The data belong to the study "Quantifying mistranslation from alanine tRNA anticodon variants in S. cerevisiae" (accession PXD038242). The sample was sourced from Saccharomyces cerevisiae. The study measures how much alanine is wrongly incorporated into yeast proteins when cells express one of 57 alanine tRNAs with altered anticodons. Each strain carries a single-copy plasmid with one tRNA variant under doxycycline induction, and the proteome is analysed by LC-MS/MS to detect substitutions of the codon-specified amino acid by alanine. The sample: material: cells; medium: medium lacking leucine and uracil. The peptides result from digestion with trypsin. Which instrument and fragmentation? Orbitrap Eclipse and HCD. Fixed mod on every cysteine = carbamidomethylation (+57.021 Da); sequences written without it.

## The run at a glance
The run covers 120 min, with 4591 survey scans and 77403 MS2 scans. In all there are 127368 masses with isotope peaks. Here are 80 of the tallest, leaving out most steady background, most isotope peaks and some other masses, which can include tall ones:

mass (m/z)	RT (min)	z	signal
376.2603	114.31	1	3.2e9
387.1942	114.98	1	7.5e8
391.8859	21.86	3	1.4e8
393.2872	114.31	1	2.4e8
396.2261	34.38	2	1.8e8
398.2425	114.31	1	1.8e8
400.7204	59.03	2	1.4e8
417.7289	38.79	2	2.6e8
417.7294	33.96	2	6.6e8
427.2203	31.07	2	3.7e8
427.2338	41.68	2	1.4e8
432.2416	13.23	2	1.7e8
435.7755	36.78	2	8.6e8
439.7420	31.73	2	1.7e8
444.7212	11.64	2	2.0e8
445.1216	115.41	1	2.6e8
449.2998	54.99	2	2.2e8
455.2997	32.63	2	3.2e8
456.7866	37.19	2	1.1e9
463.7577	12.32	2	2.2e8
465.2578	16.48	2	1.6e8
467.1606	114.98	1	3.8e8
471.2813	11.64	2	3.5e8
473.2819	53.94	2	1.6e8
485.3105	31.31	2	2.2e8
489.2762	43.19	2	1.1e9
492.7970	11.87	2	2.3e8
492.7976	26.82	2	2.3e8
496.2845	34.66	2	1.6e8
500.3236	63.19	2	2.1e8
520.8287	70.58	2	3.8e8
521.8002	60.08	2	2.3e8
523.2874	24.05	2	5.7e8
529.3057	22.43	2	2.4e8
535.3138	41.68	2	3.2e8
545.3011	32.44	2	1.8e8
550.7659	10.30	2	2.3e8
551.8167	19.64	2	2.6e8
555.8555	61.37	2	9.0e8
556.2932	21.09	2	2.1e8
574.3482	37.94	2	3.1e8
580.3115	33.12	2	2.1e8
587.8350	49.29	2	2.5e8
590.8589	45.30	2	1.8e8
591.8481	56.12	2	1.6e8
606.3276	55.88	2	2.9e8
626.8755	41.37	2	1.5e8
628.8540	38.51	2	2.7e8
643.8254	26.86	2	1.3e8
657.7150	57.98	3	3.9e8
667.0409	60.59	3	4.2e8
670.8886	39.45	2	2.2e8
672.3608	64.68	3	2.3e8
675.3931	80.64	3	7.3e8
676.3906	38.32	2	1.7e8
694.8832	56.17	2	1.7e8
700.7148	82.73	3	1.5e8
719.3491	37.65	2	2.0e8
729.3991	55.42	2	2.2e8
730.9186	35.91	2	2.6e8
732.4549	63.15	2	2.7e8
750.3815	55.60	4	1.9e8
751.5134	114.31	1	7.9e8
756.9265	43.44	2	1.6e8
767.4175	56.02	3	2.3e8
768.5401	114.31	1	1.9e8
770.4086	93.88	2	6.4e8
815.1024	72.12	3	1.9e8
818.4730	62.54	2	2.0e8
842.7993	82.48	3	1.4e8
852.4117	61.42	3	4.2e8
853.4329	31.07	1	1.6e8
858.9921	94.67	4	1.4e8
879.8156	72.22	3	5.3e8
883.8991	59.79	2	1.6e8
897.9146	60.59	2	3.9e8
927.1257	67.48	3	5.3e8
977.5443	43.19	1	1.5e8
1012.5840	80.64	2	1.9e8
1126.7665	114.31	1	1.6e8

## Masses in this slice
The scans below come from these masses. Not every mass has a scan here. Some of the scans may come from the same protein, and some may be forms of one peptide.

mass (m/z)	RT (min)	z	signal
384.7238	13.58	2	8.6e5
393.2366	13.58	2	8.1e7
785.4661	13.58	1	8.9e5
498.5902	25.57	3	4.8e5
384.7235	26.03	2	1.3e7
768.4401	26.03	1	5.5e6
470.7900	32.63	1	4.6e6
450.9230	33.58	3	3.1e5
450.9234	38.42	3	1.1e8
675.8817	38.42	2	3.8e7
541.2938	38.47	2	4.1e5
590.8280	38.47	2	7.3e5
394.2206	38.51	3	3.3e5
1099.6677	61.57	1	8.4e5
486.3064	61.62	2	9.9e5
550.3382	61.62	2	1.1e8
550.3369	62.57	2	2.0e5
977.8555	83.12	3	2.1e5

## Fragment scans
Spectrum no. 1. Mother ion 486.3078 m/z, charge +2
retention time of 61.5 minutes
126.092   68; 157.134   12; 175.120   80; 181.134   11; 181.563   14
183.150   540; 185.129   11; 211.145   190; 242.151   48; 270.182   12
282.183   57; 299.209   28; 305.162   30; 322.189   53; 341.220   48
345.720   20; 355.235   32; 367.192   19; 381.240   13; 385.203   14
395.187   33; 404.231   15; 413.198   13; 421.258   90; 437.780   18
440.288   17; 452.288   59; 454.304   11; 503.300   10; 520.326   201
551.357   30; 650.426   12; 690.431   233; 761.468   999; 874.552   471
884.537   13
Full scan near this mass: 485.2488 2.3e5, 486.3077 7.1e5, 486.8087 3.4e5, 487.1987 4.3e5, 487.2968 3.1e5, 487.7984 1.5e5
Marked peaks: 126.092 [imm. K(ac)-NH3], 157.134 [LA-CO internal], 175.120 [y1], 183.150 [a2], 185.129 [LA internal], 211.145 [b2], 242.151 [AK[Acetyl] internal], 270.182 [K[Acetyl]V internal], 282.183 [b3], 305.162 [y2-NH3], 322.189 [y2], 341.220 [AK[Acetyl]V internal], 345.720 [y5++], 355.235 [LAK[Acetyl] internal], 381.240 [y6++], 404.231 [y3-NH3], 421.258 [y3], 437.780 [y7++], 440.288 [AK[Acetyl]VV internal], 452.288 [b4], 454.304 [LAK[Acetyl]V internal], 503.300 [y4-NH3], 520.326 [y4], 551.357 [b5], 650.426 [b6], 690.431 [y5], 761.468 [y6], 874.552 [y7]
Potential peptides:
#1 PLAK[Acetyl]VVFR (0.99)
Protein: Large ribosomal subunit protein uL2B (RPL2B, P0CX46)

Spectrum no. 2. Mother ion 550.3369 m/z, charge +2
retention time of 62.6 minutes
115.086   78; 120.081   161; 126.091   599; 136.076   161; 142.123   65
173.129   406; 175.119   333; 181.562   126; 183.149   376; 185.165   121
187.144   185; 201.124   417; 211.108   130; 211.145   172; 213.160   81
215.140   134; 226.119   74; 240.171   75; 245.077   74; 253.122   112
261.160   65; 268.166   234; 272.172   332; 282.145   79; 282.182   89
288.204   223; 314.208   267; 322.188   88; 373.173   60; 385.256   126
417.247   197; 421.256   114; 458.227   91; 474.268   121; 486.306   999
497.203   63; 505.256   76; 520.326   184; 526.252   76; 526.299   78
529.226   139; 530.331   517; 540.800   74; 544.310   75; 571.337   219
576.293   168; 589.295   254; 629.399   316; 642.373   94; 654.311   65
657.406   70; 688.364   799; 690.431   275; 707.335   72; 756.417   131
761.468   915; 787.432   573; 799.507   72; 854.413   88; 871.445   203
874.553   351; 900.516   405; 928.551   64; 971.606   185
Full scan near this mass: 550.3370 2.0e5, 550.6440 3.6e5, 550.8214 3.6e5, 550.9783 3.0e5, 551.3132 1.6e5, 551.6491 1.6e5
Compared with scan 1, the neutral mass is about 128.06 Da heavier. Recurring here: that scan's y1, y2, y3, y4, y5, y6 and y7.
Marked peaks: 120.081 [imm. F], 126.091 [imm. K(ac)-NH3], 175.119 [y1], 226.119 [b3], 282.182 [APL internal], 322.188 [y2], 421.256 [y3], 486.306 [y8++], 520.326 [y4], 690.431 [y5], 761.468 [y6], 874.553 [y7], 971.606 [y8]
Potential peptides:
#1 GAPLAK[Acetyl]VVFR (0.99)
Protein: Large ribosomal subunit protein uL2B (RPL2B, P0CX46)
Likely interfering peptide: SLLVVDELGR (2+, m/z 550.82): 201.124 [b2], 314.208 [b3], 474.268 [y4], 589.295 [y5], 688.364 [y6], 756.417 [b7], 787.432 [y7], 900.516 [y8]

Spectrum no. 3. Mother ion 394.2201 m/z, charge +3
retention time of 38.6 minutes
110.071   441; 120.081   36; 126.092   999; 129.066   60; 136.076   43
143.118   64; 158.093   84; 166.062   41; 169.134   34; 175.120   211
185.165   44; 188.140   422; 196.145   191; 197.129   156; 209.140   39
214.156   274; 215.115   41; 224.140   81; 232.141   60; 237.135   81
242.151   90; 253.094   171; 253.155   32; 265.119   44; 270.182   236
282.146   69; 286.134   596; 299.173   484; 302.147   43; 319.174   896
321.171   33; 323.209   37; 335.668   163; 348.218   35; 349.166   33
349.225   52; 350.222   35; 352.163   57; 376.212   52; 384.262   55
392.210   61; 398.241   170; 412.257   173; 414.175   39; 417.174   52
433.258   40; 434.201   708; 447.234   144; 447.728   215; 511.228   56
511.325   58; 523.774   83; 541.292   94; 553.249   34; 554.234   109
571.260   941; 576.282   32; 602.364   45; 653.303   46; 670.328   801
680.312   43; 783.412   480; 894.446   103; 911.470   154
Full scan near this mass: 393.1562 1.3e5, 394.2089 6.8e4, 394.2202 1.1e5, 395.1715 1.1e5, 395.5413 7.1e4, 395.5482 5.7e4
Marked peaks: 110.071 [imm. H], 126.092 [imm. K(ac)-NH3], 143.118 [imm. K(ac)], 158.093 [y1-NH3], 175.120 [y1], 209.140 [VH-CO internal], 214.156 [QI-CO internal], 215.115 [y2-NH3], 232.141 [y2], 237.135 [VH internal], 242.151 [QI internal], 253.094 [HD internal], 253.155 [b2-NH3], 270.182 [b2], 286.134 [y5++], 299.173 [K[Acetyl]Q internal], 302.147 [y3-NH3], 319.174 [y3], 335.668 [y6++], 350.222 [IVH internal], 352.163 [VHD internal], 392.210 [y7++], 398.241 [b3], 412.257 [K[Acetyl]QI internal], 417.174 [y4-NH3], 434.201 [y4], 447.234 [y8-H2O++], 447.728 [y8-NH3++], 511.325 [b4], 541.292 [y9++], 553.249 [y5-H2O], 554.234 [y5-NH3], 571.260 [y5], 653.303 [y6-NH3], 670.328 [y6], 783.412 [y7], 894.446 [y8-NH3], 911.470 [y8]
Potential peptides:
#1 VK[Acetyl]QIVHDSGR (0.99)
Protein: Large ribosomal subunit protein uL2B (RPL2B, P0CX46)

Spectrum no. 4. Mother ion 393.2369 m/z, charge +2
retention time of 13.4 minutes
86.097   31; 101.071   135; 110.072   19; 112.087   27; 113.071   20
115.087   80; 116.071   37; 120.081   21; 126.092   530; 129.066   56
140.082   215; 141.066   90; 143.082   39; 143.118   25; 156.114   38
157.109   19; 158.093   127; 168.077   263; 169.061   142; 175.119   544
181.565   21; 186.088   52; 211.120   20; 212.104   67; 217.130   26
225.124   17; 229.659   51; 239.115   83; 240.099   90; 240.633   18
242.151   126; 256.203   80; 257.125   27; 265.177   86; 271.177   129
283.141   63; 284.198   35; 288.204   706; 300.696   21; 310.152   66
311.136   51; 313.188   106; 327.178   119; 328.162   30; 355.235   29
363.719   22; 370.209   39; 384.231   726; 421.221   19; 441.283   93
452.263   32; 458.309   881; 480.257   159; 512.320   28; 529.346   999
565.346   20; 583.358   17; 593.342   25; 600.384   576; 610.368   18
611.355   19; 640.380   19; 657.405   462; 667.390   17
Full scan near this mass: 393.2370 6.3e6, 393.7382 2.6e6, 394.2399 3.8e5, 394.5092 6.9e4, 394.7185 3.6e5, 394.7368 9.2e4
Marked peaks: 86.097 [imm. L/I], 101.071 [a1], 112.087 [imm. R-NH3], 115.087 [AA-CO internal], 126.092 [imm. K(ac)-NH3], 129.066 [GA internal], 143.082 [AA internal], 143.118 [imm. K(ac)], 157.109 [y1-H2O], 158.093 [a2], 168.077 [b2-H2O], 169.061 [b2-NH3], 175.119 [y1], 186.088 [b2], 239.115 [b3-H2O], 240.099 [b3-NH3], 240.633 [b5-H2O++], 242.151 [AK[Acetyl] internal], 256.203 [K[Acetyl]L-CO internal], 257.125 [b3], 265.177 [y4++], 271.177 [y2-NH3], 284.198 [K[Acetyl]L internal], 288.204 [y2], 300.696 [y5++], 310.152 [b4-H2O], 311.136 [b4-NH3], 313.188 [AAK[Acetyl] internal], 328.162 [b4], 355.235 [AK[Acetyl]L internal], 370.209 [GAAK[Acetyl] internal], 384.231 [parent-H2O++], 441.283 [y3-NH3], 458.309 [y3], 480.257 [b5-H2O], 512.320 [y4-NH3], 529.346 [y4], 583.358 [y5-NH3], 593.342 [b6-H2O], 600.384 [y5], 611.355 [b6], 640.380 [y6-NH3], 657.405 [y6]
Potential peptides:
#1 QGAAK[Acetyl]LR (0.99)
Protein: Large ribosomal subunit protein uL2B (RPL2B, P0CX46)

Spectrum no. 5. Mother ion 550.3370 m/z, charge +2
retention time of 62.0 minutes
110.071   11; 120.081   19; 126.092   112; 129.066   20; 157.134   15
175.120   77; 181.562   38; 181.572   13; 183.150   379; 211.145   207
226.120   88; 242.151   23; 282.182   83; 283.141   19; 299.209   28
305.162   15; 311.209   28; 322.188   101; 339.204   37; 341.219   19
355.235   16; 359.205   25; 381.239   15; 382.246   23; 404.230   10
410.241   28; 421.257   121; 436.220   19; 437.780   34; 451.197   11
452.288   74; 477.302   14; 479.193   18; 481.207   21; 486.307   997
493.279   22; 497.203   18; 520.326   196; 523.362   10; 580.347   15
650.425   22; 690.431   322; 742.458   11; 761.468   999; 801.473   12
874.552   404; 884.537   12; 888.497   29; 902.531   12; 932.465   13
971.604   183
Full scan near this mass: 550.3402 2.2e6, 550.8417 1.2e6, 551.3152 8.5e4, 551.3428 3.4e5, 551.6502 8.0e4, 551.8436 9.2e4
Same precursor as scan 2. Recurring here: that scan's y2, y3, y4, y5, y6, y7, y8 and y8++.
Marked peaks: 120.081 [imm. F], 126.092 [imm. K(ac)-NH3], 129.066 [b2], 175.120 [y1], 183.150 [PL-CO internal], 211.145 [PL internal], 226.120 [b3], 242.151 [AK[Acetyl] internal], 282.182 [APL internal], 305.162 [y2-NH3], 311.209 [a4], 322.188 [y2], 339.204 [b4], 341.219 [AK[Acetyl]V internal], 355.235 [LAK[Acetyl] internal], 381.239 [y6++], 382.246 [a5], 404.230 [y3-NH3], 410.241 [b5], 421.257 [y3], 437.780 [y7++], 452.288 [PLAK[Acetyl] internal], 486.307 [y8++], 520.326 [y4], 580.347 [b6], 650.425 [PLAK[Acetyl]VV internal], 690.431 [y5], 761.468 [y6], 874.552 [y7], 971.604 [y8]
Potential peptides:
#1 GAPLAK[Acetyl]VVFR (0.99)
Protein: Large ribosomal subunit protein uL2B (RPL2B, P0CX46)

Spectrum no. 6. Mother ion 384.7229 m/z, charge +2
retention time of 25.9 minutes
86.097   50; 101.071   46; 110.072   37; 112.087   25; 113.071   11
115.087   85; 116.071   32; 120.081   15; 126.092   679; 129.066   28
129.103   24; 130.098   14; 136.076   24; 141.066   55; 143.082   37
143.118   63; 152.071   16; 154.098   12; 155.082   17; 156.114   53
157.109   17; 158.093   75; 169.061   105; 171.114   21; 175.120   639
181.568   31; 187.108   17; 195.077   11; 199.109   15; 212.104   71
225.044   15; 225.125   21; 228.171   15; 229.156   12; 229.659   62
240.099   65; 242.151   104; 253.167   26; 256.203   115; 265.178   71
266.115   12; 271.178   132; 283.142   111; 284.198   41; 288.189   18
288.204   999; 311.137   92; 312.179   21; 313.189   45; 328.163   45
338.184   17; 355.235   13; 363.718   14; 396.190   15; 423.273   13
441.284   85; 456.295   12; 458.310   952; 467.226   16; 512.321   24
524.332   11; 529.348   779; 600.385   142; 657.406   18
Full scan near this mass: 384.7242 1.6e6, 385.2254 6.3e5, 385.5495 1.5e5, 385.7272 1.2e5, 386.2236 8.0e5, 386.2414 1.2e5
Against scan 4, the neutral mass is about 17.03 Da lighter. Shared peaks include scan 4's y1, y2, y3, y4, y4++, y5 and y6. Shifted by that mass: scan 4's b2 to 169.061, b3 to 240.099, b4 to 311.137.
Marked peaks: 86.097 [imm. L/I], 101.071 [imm. Q], 112.087 [imm. R-NH3], 115.087 [AA-CO internal], 126.092 [imm. K(ac)-NH3], 129.066 [GA internal], 141.066 [a2], 143.082 [AA internal], 143.118 [imm. K(ac)], 157.109 [y1-H2O], 158.093 [y1-NH3], 169.061 [b2], 175.120 [y1], 212.104 [a3], 240.099 [b3], 242.151 [AK[Acetyl] internal], 256.203 [K[Acetyl]L-CO internal], 265.178 [y4++], 271.178 [y2-NH3], 283.142 [a4], 284.198 [K[Acetyl]L internal], 288.204 [y2], 311.137 [b4], 313.189 [AAK[Acetyl] internal], 355.235 [AK[Acetyl]L internal], 441.284 [y3-NH3], 458.310 [y3], 512.321 [y4-NH3], 529.348 [y4], 600.385 [y5], 657.406 [y6]
Potential peptides:
#1 [Gln->pyro-Glu]-QGAAK[Acetyl]LR (0.99)
Protein: Large ribosomal subunit protein uL2B (RPL2B, P0CX46)

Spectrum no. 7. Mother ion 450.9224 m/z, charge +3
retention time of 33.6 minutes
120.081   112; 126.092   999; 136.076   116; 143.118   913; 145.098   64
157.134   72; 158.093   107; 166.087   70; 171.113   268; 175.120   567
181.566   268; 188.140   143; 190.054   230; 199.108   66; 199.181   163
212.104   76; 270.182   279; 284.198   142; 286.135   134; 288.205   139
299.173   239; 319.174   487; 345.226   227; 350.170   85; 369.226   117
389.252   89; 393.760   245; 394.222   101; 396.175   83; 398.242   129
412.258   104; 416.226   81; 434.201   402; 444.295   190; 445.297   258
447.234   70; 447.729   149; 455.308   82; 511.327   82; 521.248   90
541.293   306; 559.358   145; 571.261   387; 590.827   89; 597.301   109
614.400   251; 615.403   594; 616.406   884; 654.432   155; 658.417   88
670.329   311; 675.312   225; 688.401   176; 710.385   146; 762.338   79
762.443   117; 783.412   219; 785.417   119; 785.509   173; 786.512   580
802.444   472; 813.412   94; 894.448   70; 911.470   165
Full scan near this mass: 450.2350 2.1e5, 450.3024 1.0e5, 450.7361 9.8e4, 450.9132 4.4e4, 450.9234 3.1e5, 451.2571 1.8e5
Against scan 3, this peptide measures about 170.11 Da heavier. Shared peaks include that scan's y3, y4, y5, y5++, y6, y7, y8 and y9++.
Marked peaks: 126.092 [imm. K(ac)-NH3], 143.118 [a2], 158.093 [y1-NH3], 171.113 [b2], 175.120 [y1], 270.182 [b3], 286.135 [y5++], 319.174 [y3], 394.222 [y10+++], 398.242 [VK[Acetyl]Q internal], 412.258 [K[Acetyl]QI internal], 434.201 [y4], 447.234 [y8-H2O++], 447.729 [y8-NH3++], 511.327 [IVK[Acetyl]Q internal], 541.293 [y9++], 571.261 [y5], 590.827 [y10++], 670.329 [y6], 783.412 [y7], 894.448 [y8-NH3], 911.470 [y8]
Potential peptides:
#1 GIVK[Acetyl]QIVHDSGR (0.99)
Protein: Large ribosomal subunit protein uL2B (RPL2B, P0CX46)

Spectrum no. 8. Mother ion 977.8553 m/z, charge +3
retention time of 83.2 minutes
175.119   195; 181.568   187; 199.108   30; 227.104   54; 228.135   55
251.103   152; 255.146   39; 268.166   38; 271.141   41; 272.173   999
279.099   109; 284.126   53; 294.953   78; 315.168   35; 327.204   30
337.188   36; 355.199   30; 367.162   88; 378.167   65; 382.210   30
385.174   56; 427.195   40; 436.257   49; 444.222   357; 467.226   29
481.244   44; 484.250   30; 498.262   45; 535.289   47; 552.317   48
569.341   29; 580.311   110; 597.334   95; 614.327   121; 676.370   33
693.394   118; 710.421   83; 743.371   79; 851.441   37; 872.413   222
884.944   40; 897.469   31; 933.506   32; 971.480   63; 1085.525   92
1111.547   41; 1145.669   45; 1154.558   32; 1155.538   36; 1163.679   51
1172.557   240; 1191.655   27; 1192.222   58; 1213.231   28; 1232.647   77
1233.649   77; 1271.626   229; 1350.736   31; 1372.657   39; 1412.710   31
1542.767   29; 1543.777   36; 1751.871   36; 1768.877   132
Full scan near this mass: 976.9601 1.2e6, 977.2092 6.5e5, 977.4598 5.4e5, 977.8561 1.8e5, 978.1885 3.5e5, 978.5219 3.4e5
Marked peaks: 175.119 [y1], 199.108 [PE-CO internal], 227.104 [PE internal], 228.135 [b2], 268.166 [K[Acetyl]P internal], 271.141 [NVG internal], 284.126 [PEG internal], 327.204 [b3], 355.199 [PLGS internal], 385.174 [PEGT internal], 427.195 [y4-NH3], 444.222 [y4], 481.244 [b5-NH3], 569.341 [a6], 580.311 [b6-NH3], 597.334 [b6], 614.327 [y5], 693.394 [b7-NH3], 710.421 [b7], 743.371 [y6], 872.413 [y7], 884.944 [y16++], 971.480 [y8], 1085.525 [y9], 1145.669 [b12-H2O], 1155.538 [y10-NH3], 1163.679 [b12], 1172.557 [y10], 1271.626 [y11], 1542.767 [y14], 1543.777 [y14 isotope], 1768.877 [y16]
Potential peptides:
#1 LNVGNVLPLGSVPEGTIVSNVEEK[Acetyl]PGDR (0.99)
Protein: Large ribosomal subunit protein uL2B (RPL2B, P0CX46)

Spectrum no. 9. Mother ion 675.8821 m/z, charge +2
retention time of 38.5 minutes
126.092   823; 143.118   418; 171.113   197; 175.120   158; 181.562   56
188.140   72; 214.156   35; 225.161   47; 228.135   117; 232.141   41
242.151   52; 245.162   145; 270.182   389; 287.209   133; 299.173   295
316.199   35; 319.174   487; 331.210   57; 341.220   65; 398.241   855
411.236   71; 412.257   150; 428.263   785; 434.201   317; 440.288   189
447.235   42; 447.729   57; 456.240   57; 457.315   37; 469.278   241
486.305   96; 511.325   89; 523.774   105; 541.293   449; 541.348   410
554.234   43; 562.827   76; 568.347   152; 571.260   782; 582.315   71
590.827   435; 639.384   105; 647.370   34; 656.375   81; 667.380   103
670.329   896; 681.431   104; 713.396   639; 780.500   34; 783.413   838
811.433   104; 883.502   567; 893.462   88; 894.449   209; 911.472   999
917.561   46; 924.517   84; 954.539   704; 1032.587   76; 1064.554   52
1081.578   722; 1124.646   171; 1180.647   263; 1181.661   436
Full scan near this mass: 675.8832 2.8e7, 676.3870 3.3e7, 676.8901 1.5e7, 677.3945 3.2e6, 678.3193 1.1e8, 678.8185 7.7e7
Same neutral mass as scan 7, at another charge, but 5 min later. Recurring here: that scan's y3, y4, y5, y6, y7, y8, y9++ and y10++.
Marked peaks: 126.092 [imm. K(ac)-NH3], 143.118 [a2], 171.113 [b2], 175.120 [y1], 214.156 [QI-CO internal], 232.141 [y2], 242.151 [QI internal], 270.182 [b3], 299.173 [K[Acetyl]Q internal], 319.174 [y3], 341.220 [b6++], 398.241 [VK[Acetyl]Q internal], 412.257 [K[Acetyl]QI internal], 434.201 [y4], 440.288 [b4], 447.235 [y8-H2O++], 447.729 [y8-NH3++], 456.240 [y8++], 511.325 [IVK[Acetyl]Q internal], 541.293 [y9++], 554.234 [y5-NH3], 568.347 [b5], 571.260 [y5], 582.315 [y10-NH3++], 590.827 [y10++], 647.370 [y11++], 670.329 [y6], 681.431 [b6], 780.500 [b7], 783.413 [y7], 893.462 [y8-H2O], 894.449 [y8-NH3], 911.472 [y8], 917.561 [b8], 1032.587 [b9], 1064.554 [y9-NH3], 1081.578 [y9], 1180.647 [y10]
Potential peptides:
#1 GIVK[Acetyl]QIVHDSGR (0.99)
Protein: Large ribosomal subunit protein uL2B (RPL2B, P0CX46)

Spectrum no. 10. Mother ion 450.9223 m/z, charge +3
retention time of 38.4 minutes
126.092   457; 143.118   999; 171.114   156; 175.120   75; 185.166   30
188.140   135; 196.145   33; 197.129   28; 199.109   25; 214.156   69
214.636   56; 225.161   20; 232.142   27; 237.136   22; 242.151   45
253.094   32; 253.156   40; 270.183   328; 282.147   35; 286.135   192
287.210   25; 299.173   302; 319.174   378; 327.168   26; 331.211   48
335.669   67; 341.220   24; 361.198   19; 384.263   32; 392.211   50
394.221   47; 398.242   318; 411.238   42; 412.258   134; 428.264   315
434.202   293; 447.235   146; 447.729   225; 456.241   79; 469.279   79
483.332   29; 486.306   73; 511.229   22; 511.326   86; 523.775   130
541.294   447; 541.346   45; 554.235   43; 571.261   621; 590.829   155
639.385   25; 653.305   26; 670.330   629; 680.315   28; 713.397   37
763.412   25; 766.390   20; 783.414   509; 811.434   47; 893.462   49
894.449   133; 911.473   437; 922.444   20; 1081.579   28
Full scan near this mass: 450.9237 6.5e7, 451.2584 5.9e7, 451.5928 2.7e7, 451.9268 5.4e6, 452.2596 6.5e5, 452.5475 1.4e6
Same precursor as scan 7, but 5 min later. Recurring here: scan 7's y5, y5++, y6, y7, y8, y9++, y10++ and y10+++.
Marked peaks: 126.092 [imm. K(ac)-NH3], 143.118 [a2], 171.114 [b2], 175.120 [y1], 214.156 [QI-CO internal], 232.142 [y2], 237.136 [VH internal], 242.151 [QI internal], 253.094 [HD internal], 270.183 [b3], 286.135 [y5++], 299.173 [K[Acetyl]Q internal], 319.174 [y3], 335.669 [y6++], 341.220 [b6++], 361.198 [y9+++], 392.211 [y7++], 394.221 [y10+++], 398.242 [VK[Acetyl]Q internal], 412.258 [K[Acetyl]QI internal], 434.202 [y4], 447.235 [y8-H2O++], 447.729 [y8-NH3++], 456.241 [y8++], 511.326 [IVK[Acetyl]Q internal], 541.294 [y9++], 554.235 [y5-NH3], 571.261 [y5], 590.829 [y10++], 653.305 [y6-NH3], 670.330 [y6], 766.390 [y7-NH3], 783.414 [y7], 893.462 [y8-H2O], 894.449 [y8-NH3], 911.473 [y8], 1081.579 [y9]
Potential peptides:
#1 GIVK[Acetyl]QIVHDSGR (0.99)
Protein: Large ribosomal subunit protein uL2B (RPL2B, P0CX46)

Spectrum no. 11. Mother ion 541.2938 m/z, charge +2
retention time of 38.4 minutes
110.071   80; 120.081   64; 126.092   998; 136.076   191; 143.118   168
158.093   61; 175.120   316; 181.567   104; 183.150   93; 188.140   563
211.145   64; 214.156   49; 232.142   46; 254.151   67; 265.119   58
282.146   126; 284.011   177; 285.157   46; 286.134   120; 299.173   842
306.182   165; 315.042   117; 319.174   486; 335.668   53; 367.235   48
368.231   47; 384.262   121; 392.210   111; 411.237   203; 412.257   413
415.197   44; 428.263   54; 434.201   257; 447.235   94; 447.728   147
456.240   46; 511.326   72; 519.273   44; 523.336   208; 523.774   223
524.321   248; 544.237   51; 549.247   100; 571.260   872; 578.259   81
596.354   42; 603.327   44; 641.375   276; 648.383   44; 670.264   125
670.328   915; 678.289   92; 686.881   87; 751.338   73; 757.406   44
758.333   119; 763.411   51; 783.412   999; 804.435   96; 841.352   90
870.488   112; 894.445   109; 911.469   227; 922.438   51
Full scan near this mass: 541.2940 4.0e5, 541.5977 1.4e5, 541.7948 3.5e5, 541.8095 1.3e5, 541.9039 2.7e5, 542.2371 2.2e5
Relative to scan 3, this peptide measures about 99.07 Da lighter. Shared peaks include that scan's y4, y5, y5++, y6, y6++, y7, y7++ and y8. Moved by the same mass: scan 3's b3 to 299.173 (b2 here), b4 to 412.257 (b3 here).
Marked peaks: 110.071 [imm. H], 126.092 [imm. K(ac)-NH3], 143.118 [a1], 158.093 [y1-NH3], 175.120 [y1], 232.142 [y2], 282.146 [b2-NH3], 286.134 [y5++], 299.173 [b2], 319.174 [y3], 335.668 [y6++], 384.262 [a3], 392.210 [y7++], 412.257 [b3], 434.201 [y4], 447.235 [y8-H2O++], 447.728 [y8-NH3++], 456.240 [y8++], 511.326 [b4], 571.260 [y5], 648.383 [b5], 670.328 [y6], 763.411 [b6], 783.412 [y7], 894.445 [y8-NH3], 911.469 [y8]
Potential peptides:
#1 K[Acetyl]QIVHDSGR (0.99)
Protein: Large ribosomal subunit protein uL2B (RPL2B, P0CX46)

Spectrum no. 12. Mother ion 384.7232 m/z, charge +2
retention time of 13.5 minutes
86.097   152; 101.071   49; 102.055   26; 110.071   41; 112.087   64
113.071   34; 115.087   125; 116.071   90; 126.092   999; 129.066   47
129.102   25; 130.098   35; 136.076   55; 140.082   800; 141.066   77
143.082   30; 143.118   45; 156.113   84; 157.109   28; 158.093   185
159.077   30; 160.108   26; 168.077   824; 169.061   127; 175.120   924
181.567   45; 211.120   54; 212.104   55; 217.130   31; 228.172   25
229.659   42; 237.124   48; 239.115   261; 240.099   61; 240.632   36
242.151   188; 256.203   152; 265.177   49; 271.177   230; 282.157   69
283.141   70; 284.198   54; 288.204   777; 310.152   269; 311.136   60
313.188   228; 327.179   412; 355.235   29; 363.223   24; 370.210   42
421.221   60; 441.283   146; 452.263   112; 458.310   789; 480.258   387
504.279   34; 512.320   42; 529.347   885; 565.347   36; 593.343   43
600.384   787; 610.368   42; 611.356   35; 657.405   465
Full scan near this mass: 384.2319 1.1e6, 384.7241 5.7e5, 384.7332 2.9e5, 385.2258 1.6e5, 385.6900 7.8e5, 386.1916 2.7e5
Same precursor as scan 6, but 12 min earlier. The peaks in common include that scan's b4, y1, y2, y3, y4, y4++, y5 and y6.
Marked peaks: 86.097 [imm. L/I], 101.071 [imm. Q], 112.087 [imm. R-NH3], 115.087 [AA-CO internal], 126.092 [imm. K(ac)-NH3], 129.066 [GA internal], 141.066 [a2], 143.082 [AA internal], 143.118 [imm. K(ac)], 157.109 [y1-H2O], 158.093 [y1-NH3], 169.061 [b2], 175.120 [y1], 212.104 [a3], 240.099 [b3], 242.151 [AK[Acetyl] internal], 256.203 [K[Acetyl]L-CO internal], 265.177 [y4++], 271.177 [y2-NH3], 283.141 [a4], 284.198 [K[Acetyl]L internal], 288.204 [y2], 311.136 [b4], 313.188 [AAK[Acetyl] internal], 355.235 [AK[Acetyl]L internal], 370.210 [GAAK[Acetyl] internal], 441.283 [y3-NH3], 458.310 [y3], 512.320 [y4-NH3], 529.347 [y4], 600.384 [y5], 657.405 [y6]
Potential peptides:
#1 [Gln->pyro-Glu]-QGAAK[Acetyl]LR (0.99)
Protein: Large ribosomal subunit protein uL2B (RPL2B, P0CX46)

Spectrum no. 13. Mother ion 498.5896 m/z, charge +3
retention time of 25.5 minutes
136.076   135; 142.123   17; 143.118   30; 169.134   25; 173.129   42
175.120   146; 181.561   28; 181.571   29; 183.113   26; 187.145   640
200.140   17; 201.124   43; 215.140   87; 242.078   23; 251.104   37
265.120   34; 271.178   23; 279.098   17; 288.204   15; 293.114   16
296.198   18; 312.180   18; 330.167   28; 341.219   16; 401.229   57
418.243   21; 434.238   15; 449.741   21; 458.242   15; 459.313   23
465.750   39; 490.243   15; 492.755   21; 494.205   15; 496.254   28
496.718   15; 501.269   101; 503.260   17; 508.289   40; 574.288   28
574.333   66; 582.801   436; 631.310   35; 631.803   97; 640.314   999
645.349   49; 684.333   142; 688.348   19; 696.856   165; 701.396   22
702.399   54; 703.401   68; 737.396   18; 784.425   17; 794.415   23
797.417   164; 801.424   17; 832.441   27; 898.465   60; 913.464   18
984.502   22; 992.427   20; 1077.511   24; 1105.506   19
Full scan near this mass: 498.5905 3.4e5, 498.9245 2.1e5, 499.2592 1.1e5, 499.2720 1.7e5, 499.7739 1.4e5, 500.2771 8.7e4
Marked peaks: 136.076 [imm. Y], 175.120 [y1], 187.145 [a2], 215.140 [b2], 251.104 [DY-CO internal], 271.178 [y2-NH3], 279.098 [DY internal], 288.204 [y2], 330.167 [b3], 401.229 [y6++], 434.238 [y3-NH3], 465.750 [y7++], 492.755 [y8-NH3++], 501.269 [y8++], 508.289 [y4], 574.288 [y9-NH3++], 582.801 [y9++], 631.310 [y10-H2O++], 631.803 [y10-NH3++], 640.314 [y10++], 645.349 [y5], 688.348 [y11-NH3++], 696.856 [y11++], 784.425 [y6-NH3], 913.464 [y7-NH3], 984.502 [y8-NH3]
Potential peptides:
#1 TLDYAERHGYIR (0.99)
Protein: Large ribosomal subunit protein uL2B (RPL2B, P0CX46)

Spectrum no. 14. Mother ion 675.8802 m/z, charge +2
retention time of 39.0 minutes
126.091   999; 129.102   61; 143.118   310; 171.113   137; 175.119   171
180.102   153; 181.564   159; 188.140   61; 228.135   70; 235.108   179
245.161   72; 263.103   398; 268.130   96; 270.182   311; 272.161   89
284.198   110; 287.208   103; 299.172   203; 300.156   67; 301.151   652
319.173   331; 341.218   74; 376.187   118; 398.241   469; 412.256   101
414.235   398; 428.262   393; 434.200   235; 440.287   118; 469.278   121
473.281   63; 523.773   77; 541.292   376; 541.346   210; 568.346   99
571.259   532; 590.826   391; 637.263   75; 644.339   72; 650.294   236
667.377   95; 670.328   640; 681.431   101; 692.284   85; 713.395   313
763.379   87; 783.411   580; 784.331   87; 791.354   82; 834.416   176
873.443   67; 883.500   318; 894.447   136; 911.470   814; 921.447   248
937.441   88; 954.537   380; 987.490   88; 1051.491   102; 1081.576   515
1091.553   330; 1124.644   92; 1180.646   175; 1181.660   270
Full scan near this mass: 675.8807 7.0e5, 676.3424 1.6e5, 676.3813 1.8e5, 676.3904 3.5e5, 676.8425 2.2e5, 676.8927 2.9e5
The same neutral mass as scan 7, at another charge, but 5 min later. Shared peaks include that scan's y3, y4, y5, y6, y7, y8, y9++ and y10++.
Marked peaks: 126.091 [imm. K(ac)-NH3], 143.118 [a2], 171.113 [b2], 175.119 [y1], 270.182 [b3], 299.172 [K[Acetyl]Q internal], 319.173 [y3], 341.218 [b6++], 398.241 [VK[Acetyl]Q internal], 412.256 [K[Acetyl]QI internal], 434.200 [y4], 440.287 [b4], 541.292 [y9++], 568.346 [b5], 571.259 [y5], 590.826 [y10++], 670.328 [y6], 681.431 [b6], 783.411 [y7], 894.447 [y8-NH3], 911.470 [y8], 1081.576 [y9], 1180.646 [y10]
Potential peptides:
#1 GIVK[Acetyl]QIVHDSGR (0.99)
Protein: Large ribosomal subunit protein uL2B (RPL2B, P0CX46)

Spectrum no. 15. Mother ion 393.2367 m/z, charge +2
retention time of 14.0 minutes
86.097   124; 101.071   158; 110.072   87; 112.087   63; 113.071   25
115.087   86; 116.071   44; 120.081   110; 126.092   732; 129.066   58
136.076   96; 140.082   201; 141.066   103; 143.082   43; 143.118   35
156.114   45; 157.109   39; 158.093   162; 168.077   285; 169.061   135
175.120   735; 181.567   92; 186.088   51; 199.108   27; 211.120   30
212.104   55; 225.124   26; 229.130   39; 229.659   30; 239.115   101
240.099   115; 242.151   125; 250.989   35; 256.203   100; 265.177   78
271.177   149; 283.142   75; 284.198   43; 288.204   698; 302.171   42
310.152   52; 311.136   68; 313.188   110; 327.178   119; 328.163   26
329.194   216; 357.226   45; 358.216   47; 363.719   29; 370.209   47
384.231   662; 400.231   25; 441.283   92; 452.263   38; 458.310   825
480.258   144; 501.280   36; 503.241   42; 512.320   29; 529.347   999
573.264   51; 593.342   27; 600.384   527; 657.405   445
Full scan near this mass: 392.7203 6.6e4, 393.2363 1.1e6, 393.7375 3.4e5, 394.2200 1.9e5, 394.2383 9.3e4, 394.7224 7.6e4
The same precursor as scan 4. Recurring here: scan 4's b4, y1, y2, y3, y4, y4++, y5 and y6.
Marked peaks: 86.097 [imm. L/I], 101.071 [a1], 112.087 [imm. R-NH3], 115.087 [AA-CO internal], 126.092 [imm. K(ac)-NH3], 129.066 [GA internal], 143.082 [AA internal], 143.118 [imm. K(ac)], 157.109 [y1-H2O], 158.093 [a2], 168.077 [b2-H2O], 169.061 [b2-NH3], 175.120 [y1], 186.088 [b2], 229.130 [a3], 239.115 [b3-H2O], 240.099 [b3-NH3], 242.151 [AK[Acetyl] internal], 256.203 [K[Acetyl]L-CO internal], 265.177 [y4++], 271.177 [y2-NH3], 284.198 [K[Acetyl]L internal], 288.204 [y2], 310.152 [b4-H2O], 311.136 [b4-NH3], 313.188 [AAK[Acetyl] internal], 328.163 [b4], 370.209 [GAAK[Acetyl] internal], 384.231 [parent-H2O++], 441.283 [y3-NH3], 458.310 [y3], 480.258 [b5-H2O], 512.320 [y4-NH3], 529.347 [y4], 593.342 [b6-H2O], 600.384 [y5], 657.405 [y6]
Potential peptides:
#1 QGAAK[Acetyl]LR (0.99)
Protein: Large ribosomal subunit protein uL2B (RPL2B, P0CX46)

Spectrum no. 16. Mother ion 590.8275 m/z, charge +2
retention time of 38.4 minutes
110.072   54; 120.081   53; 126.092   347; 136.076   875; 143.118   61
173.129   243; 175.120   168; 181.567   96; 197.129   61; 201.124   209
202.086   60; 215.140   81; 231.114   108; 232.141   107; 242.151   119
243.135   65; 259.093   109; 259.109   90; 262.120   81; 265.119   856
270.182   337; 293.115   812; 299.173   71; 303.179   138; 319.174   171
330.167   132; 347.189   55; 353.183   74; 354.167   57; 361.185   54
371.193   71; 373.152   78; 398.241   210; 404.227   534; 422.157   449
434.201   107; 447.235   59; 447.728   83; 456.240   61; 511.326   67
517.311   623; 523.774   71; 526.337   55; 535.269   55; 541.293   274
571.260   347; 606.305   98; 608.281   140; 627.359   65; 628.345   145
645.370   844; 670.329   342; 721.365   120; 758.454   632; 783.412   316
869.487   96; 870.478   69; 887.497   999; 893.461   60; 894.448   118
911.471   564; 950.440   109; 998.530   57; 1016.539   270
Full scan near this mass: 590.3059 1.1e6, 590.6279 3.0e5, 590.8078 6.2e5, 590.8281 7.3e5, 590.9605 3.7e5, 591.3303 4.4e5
Same neutral mass as scan 3, in a different charge state and at about the same time. The peaks in common include scan 3's y2, y3, y4, y5, y6, y7, y8 and y9++.
Marked peaks: 110.072 [imm. H], 126.092 [imm. K(ac)-NH3], 143.118 [imm. K(ac)], 175.120 [y1], 232.141 [y2], 270.182 [b2], 319.174 [y3], 398.241 [b3], 434.201 [y4], 447.235 [y8-H2O++], 447.728 [y8-NH3++], 456.240 [y8++], 511.326 [b4], 541.293 [y9++], 571.260 [y5], 670.329 [y6], 783.412 [y7], 893.461 [y8-H2O], 894.448 [y8-NH3], 911.471 [y8]
Potential peptides:
#1 VK[Acetyl]QIVHDSGR (0.99)
Protein: Large ribosomal subunit protein uL2B (RPL2B, P0CX46)

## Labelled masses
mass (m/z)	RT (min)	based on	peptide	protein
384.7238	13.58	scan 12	[Gln->pyro-Glu]-QGAAK[Acetyl]LR	RPL2B
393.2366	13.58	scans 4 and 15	QGAAK[Acetyl]LR	RPL2B
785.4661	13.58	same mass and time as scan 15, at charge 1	QGAAK[Acetyl]LR	RPL2B
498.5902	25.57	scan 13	TLDYAERHGYIR	RPL2B
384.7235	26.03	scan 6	[Gln->pyro-Glu]-QGAAK[Acetyl]LR	RPL2B
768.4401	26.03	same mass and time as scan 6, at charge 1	[Gln->pyro-Glu]-QGAAK[Acetyl]LR	RPL2B
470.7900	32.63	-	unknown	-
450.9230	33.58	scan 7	GIVK[Acetyl]QIVHDSGR	RPL2B
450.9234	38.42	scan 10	GIVK[Acetyl]QIVHDSGR	RPL2B
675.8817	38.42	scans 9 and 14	GIVK[Acetyl]QIVHDSGR	RPL2B
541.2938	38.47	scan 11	K[Acetyl]QIVHDSGR	RPL2B
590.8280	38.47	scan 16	VK[Acetyl]QIVHDSGR	RPL2B
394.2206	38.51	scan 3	VK[Acetyl]QIVHDSGR	RPL2B
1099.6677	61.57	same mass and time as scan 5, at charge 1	GAPLAK[Acetyl]VVFR	RPL2B
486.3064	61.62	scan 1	PLAK[Acetyl]VVFR	RPL2B
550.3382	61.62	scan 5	GAPLAK[Acetyl]VVFR	RPL2B
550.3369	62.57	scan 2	GAPLAK[Acetyl]VVFR	RPL2B
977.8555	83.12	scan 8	LNVGNVLPLGSVPEGTIVSNVEEK[Acetyl]PGDR	RPL2B

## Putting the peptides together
- Scans 1, 2, 3, 4, 5, 6, 7, 8, 9, 10, 11, 12, 13, 14, 15 and 16: 8 peptides of Large ribosomal subunit protein uL2B (RPL2B, P0CX46). These scans cover residues 24-64 and 96-123 of its 254 residues.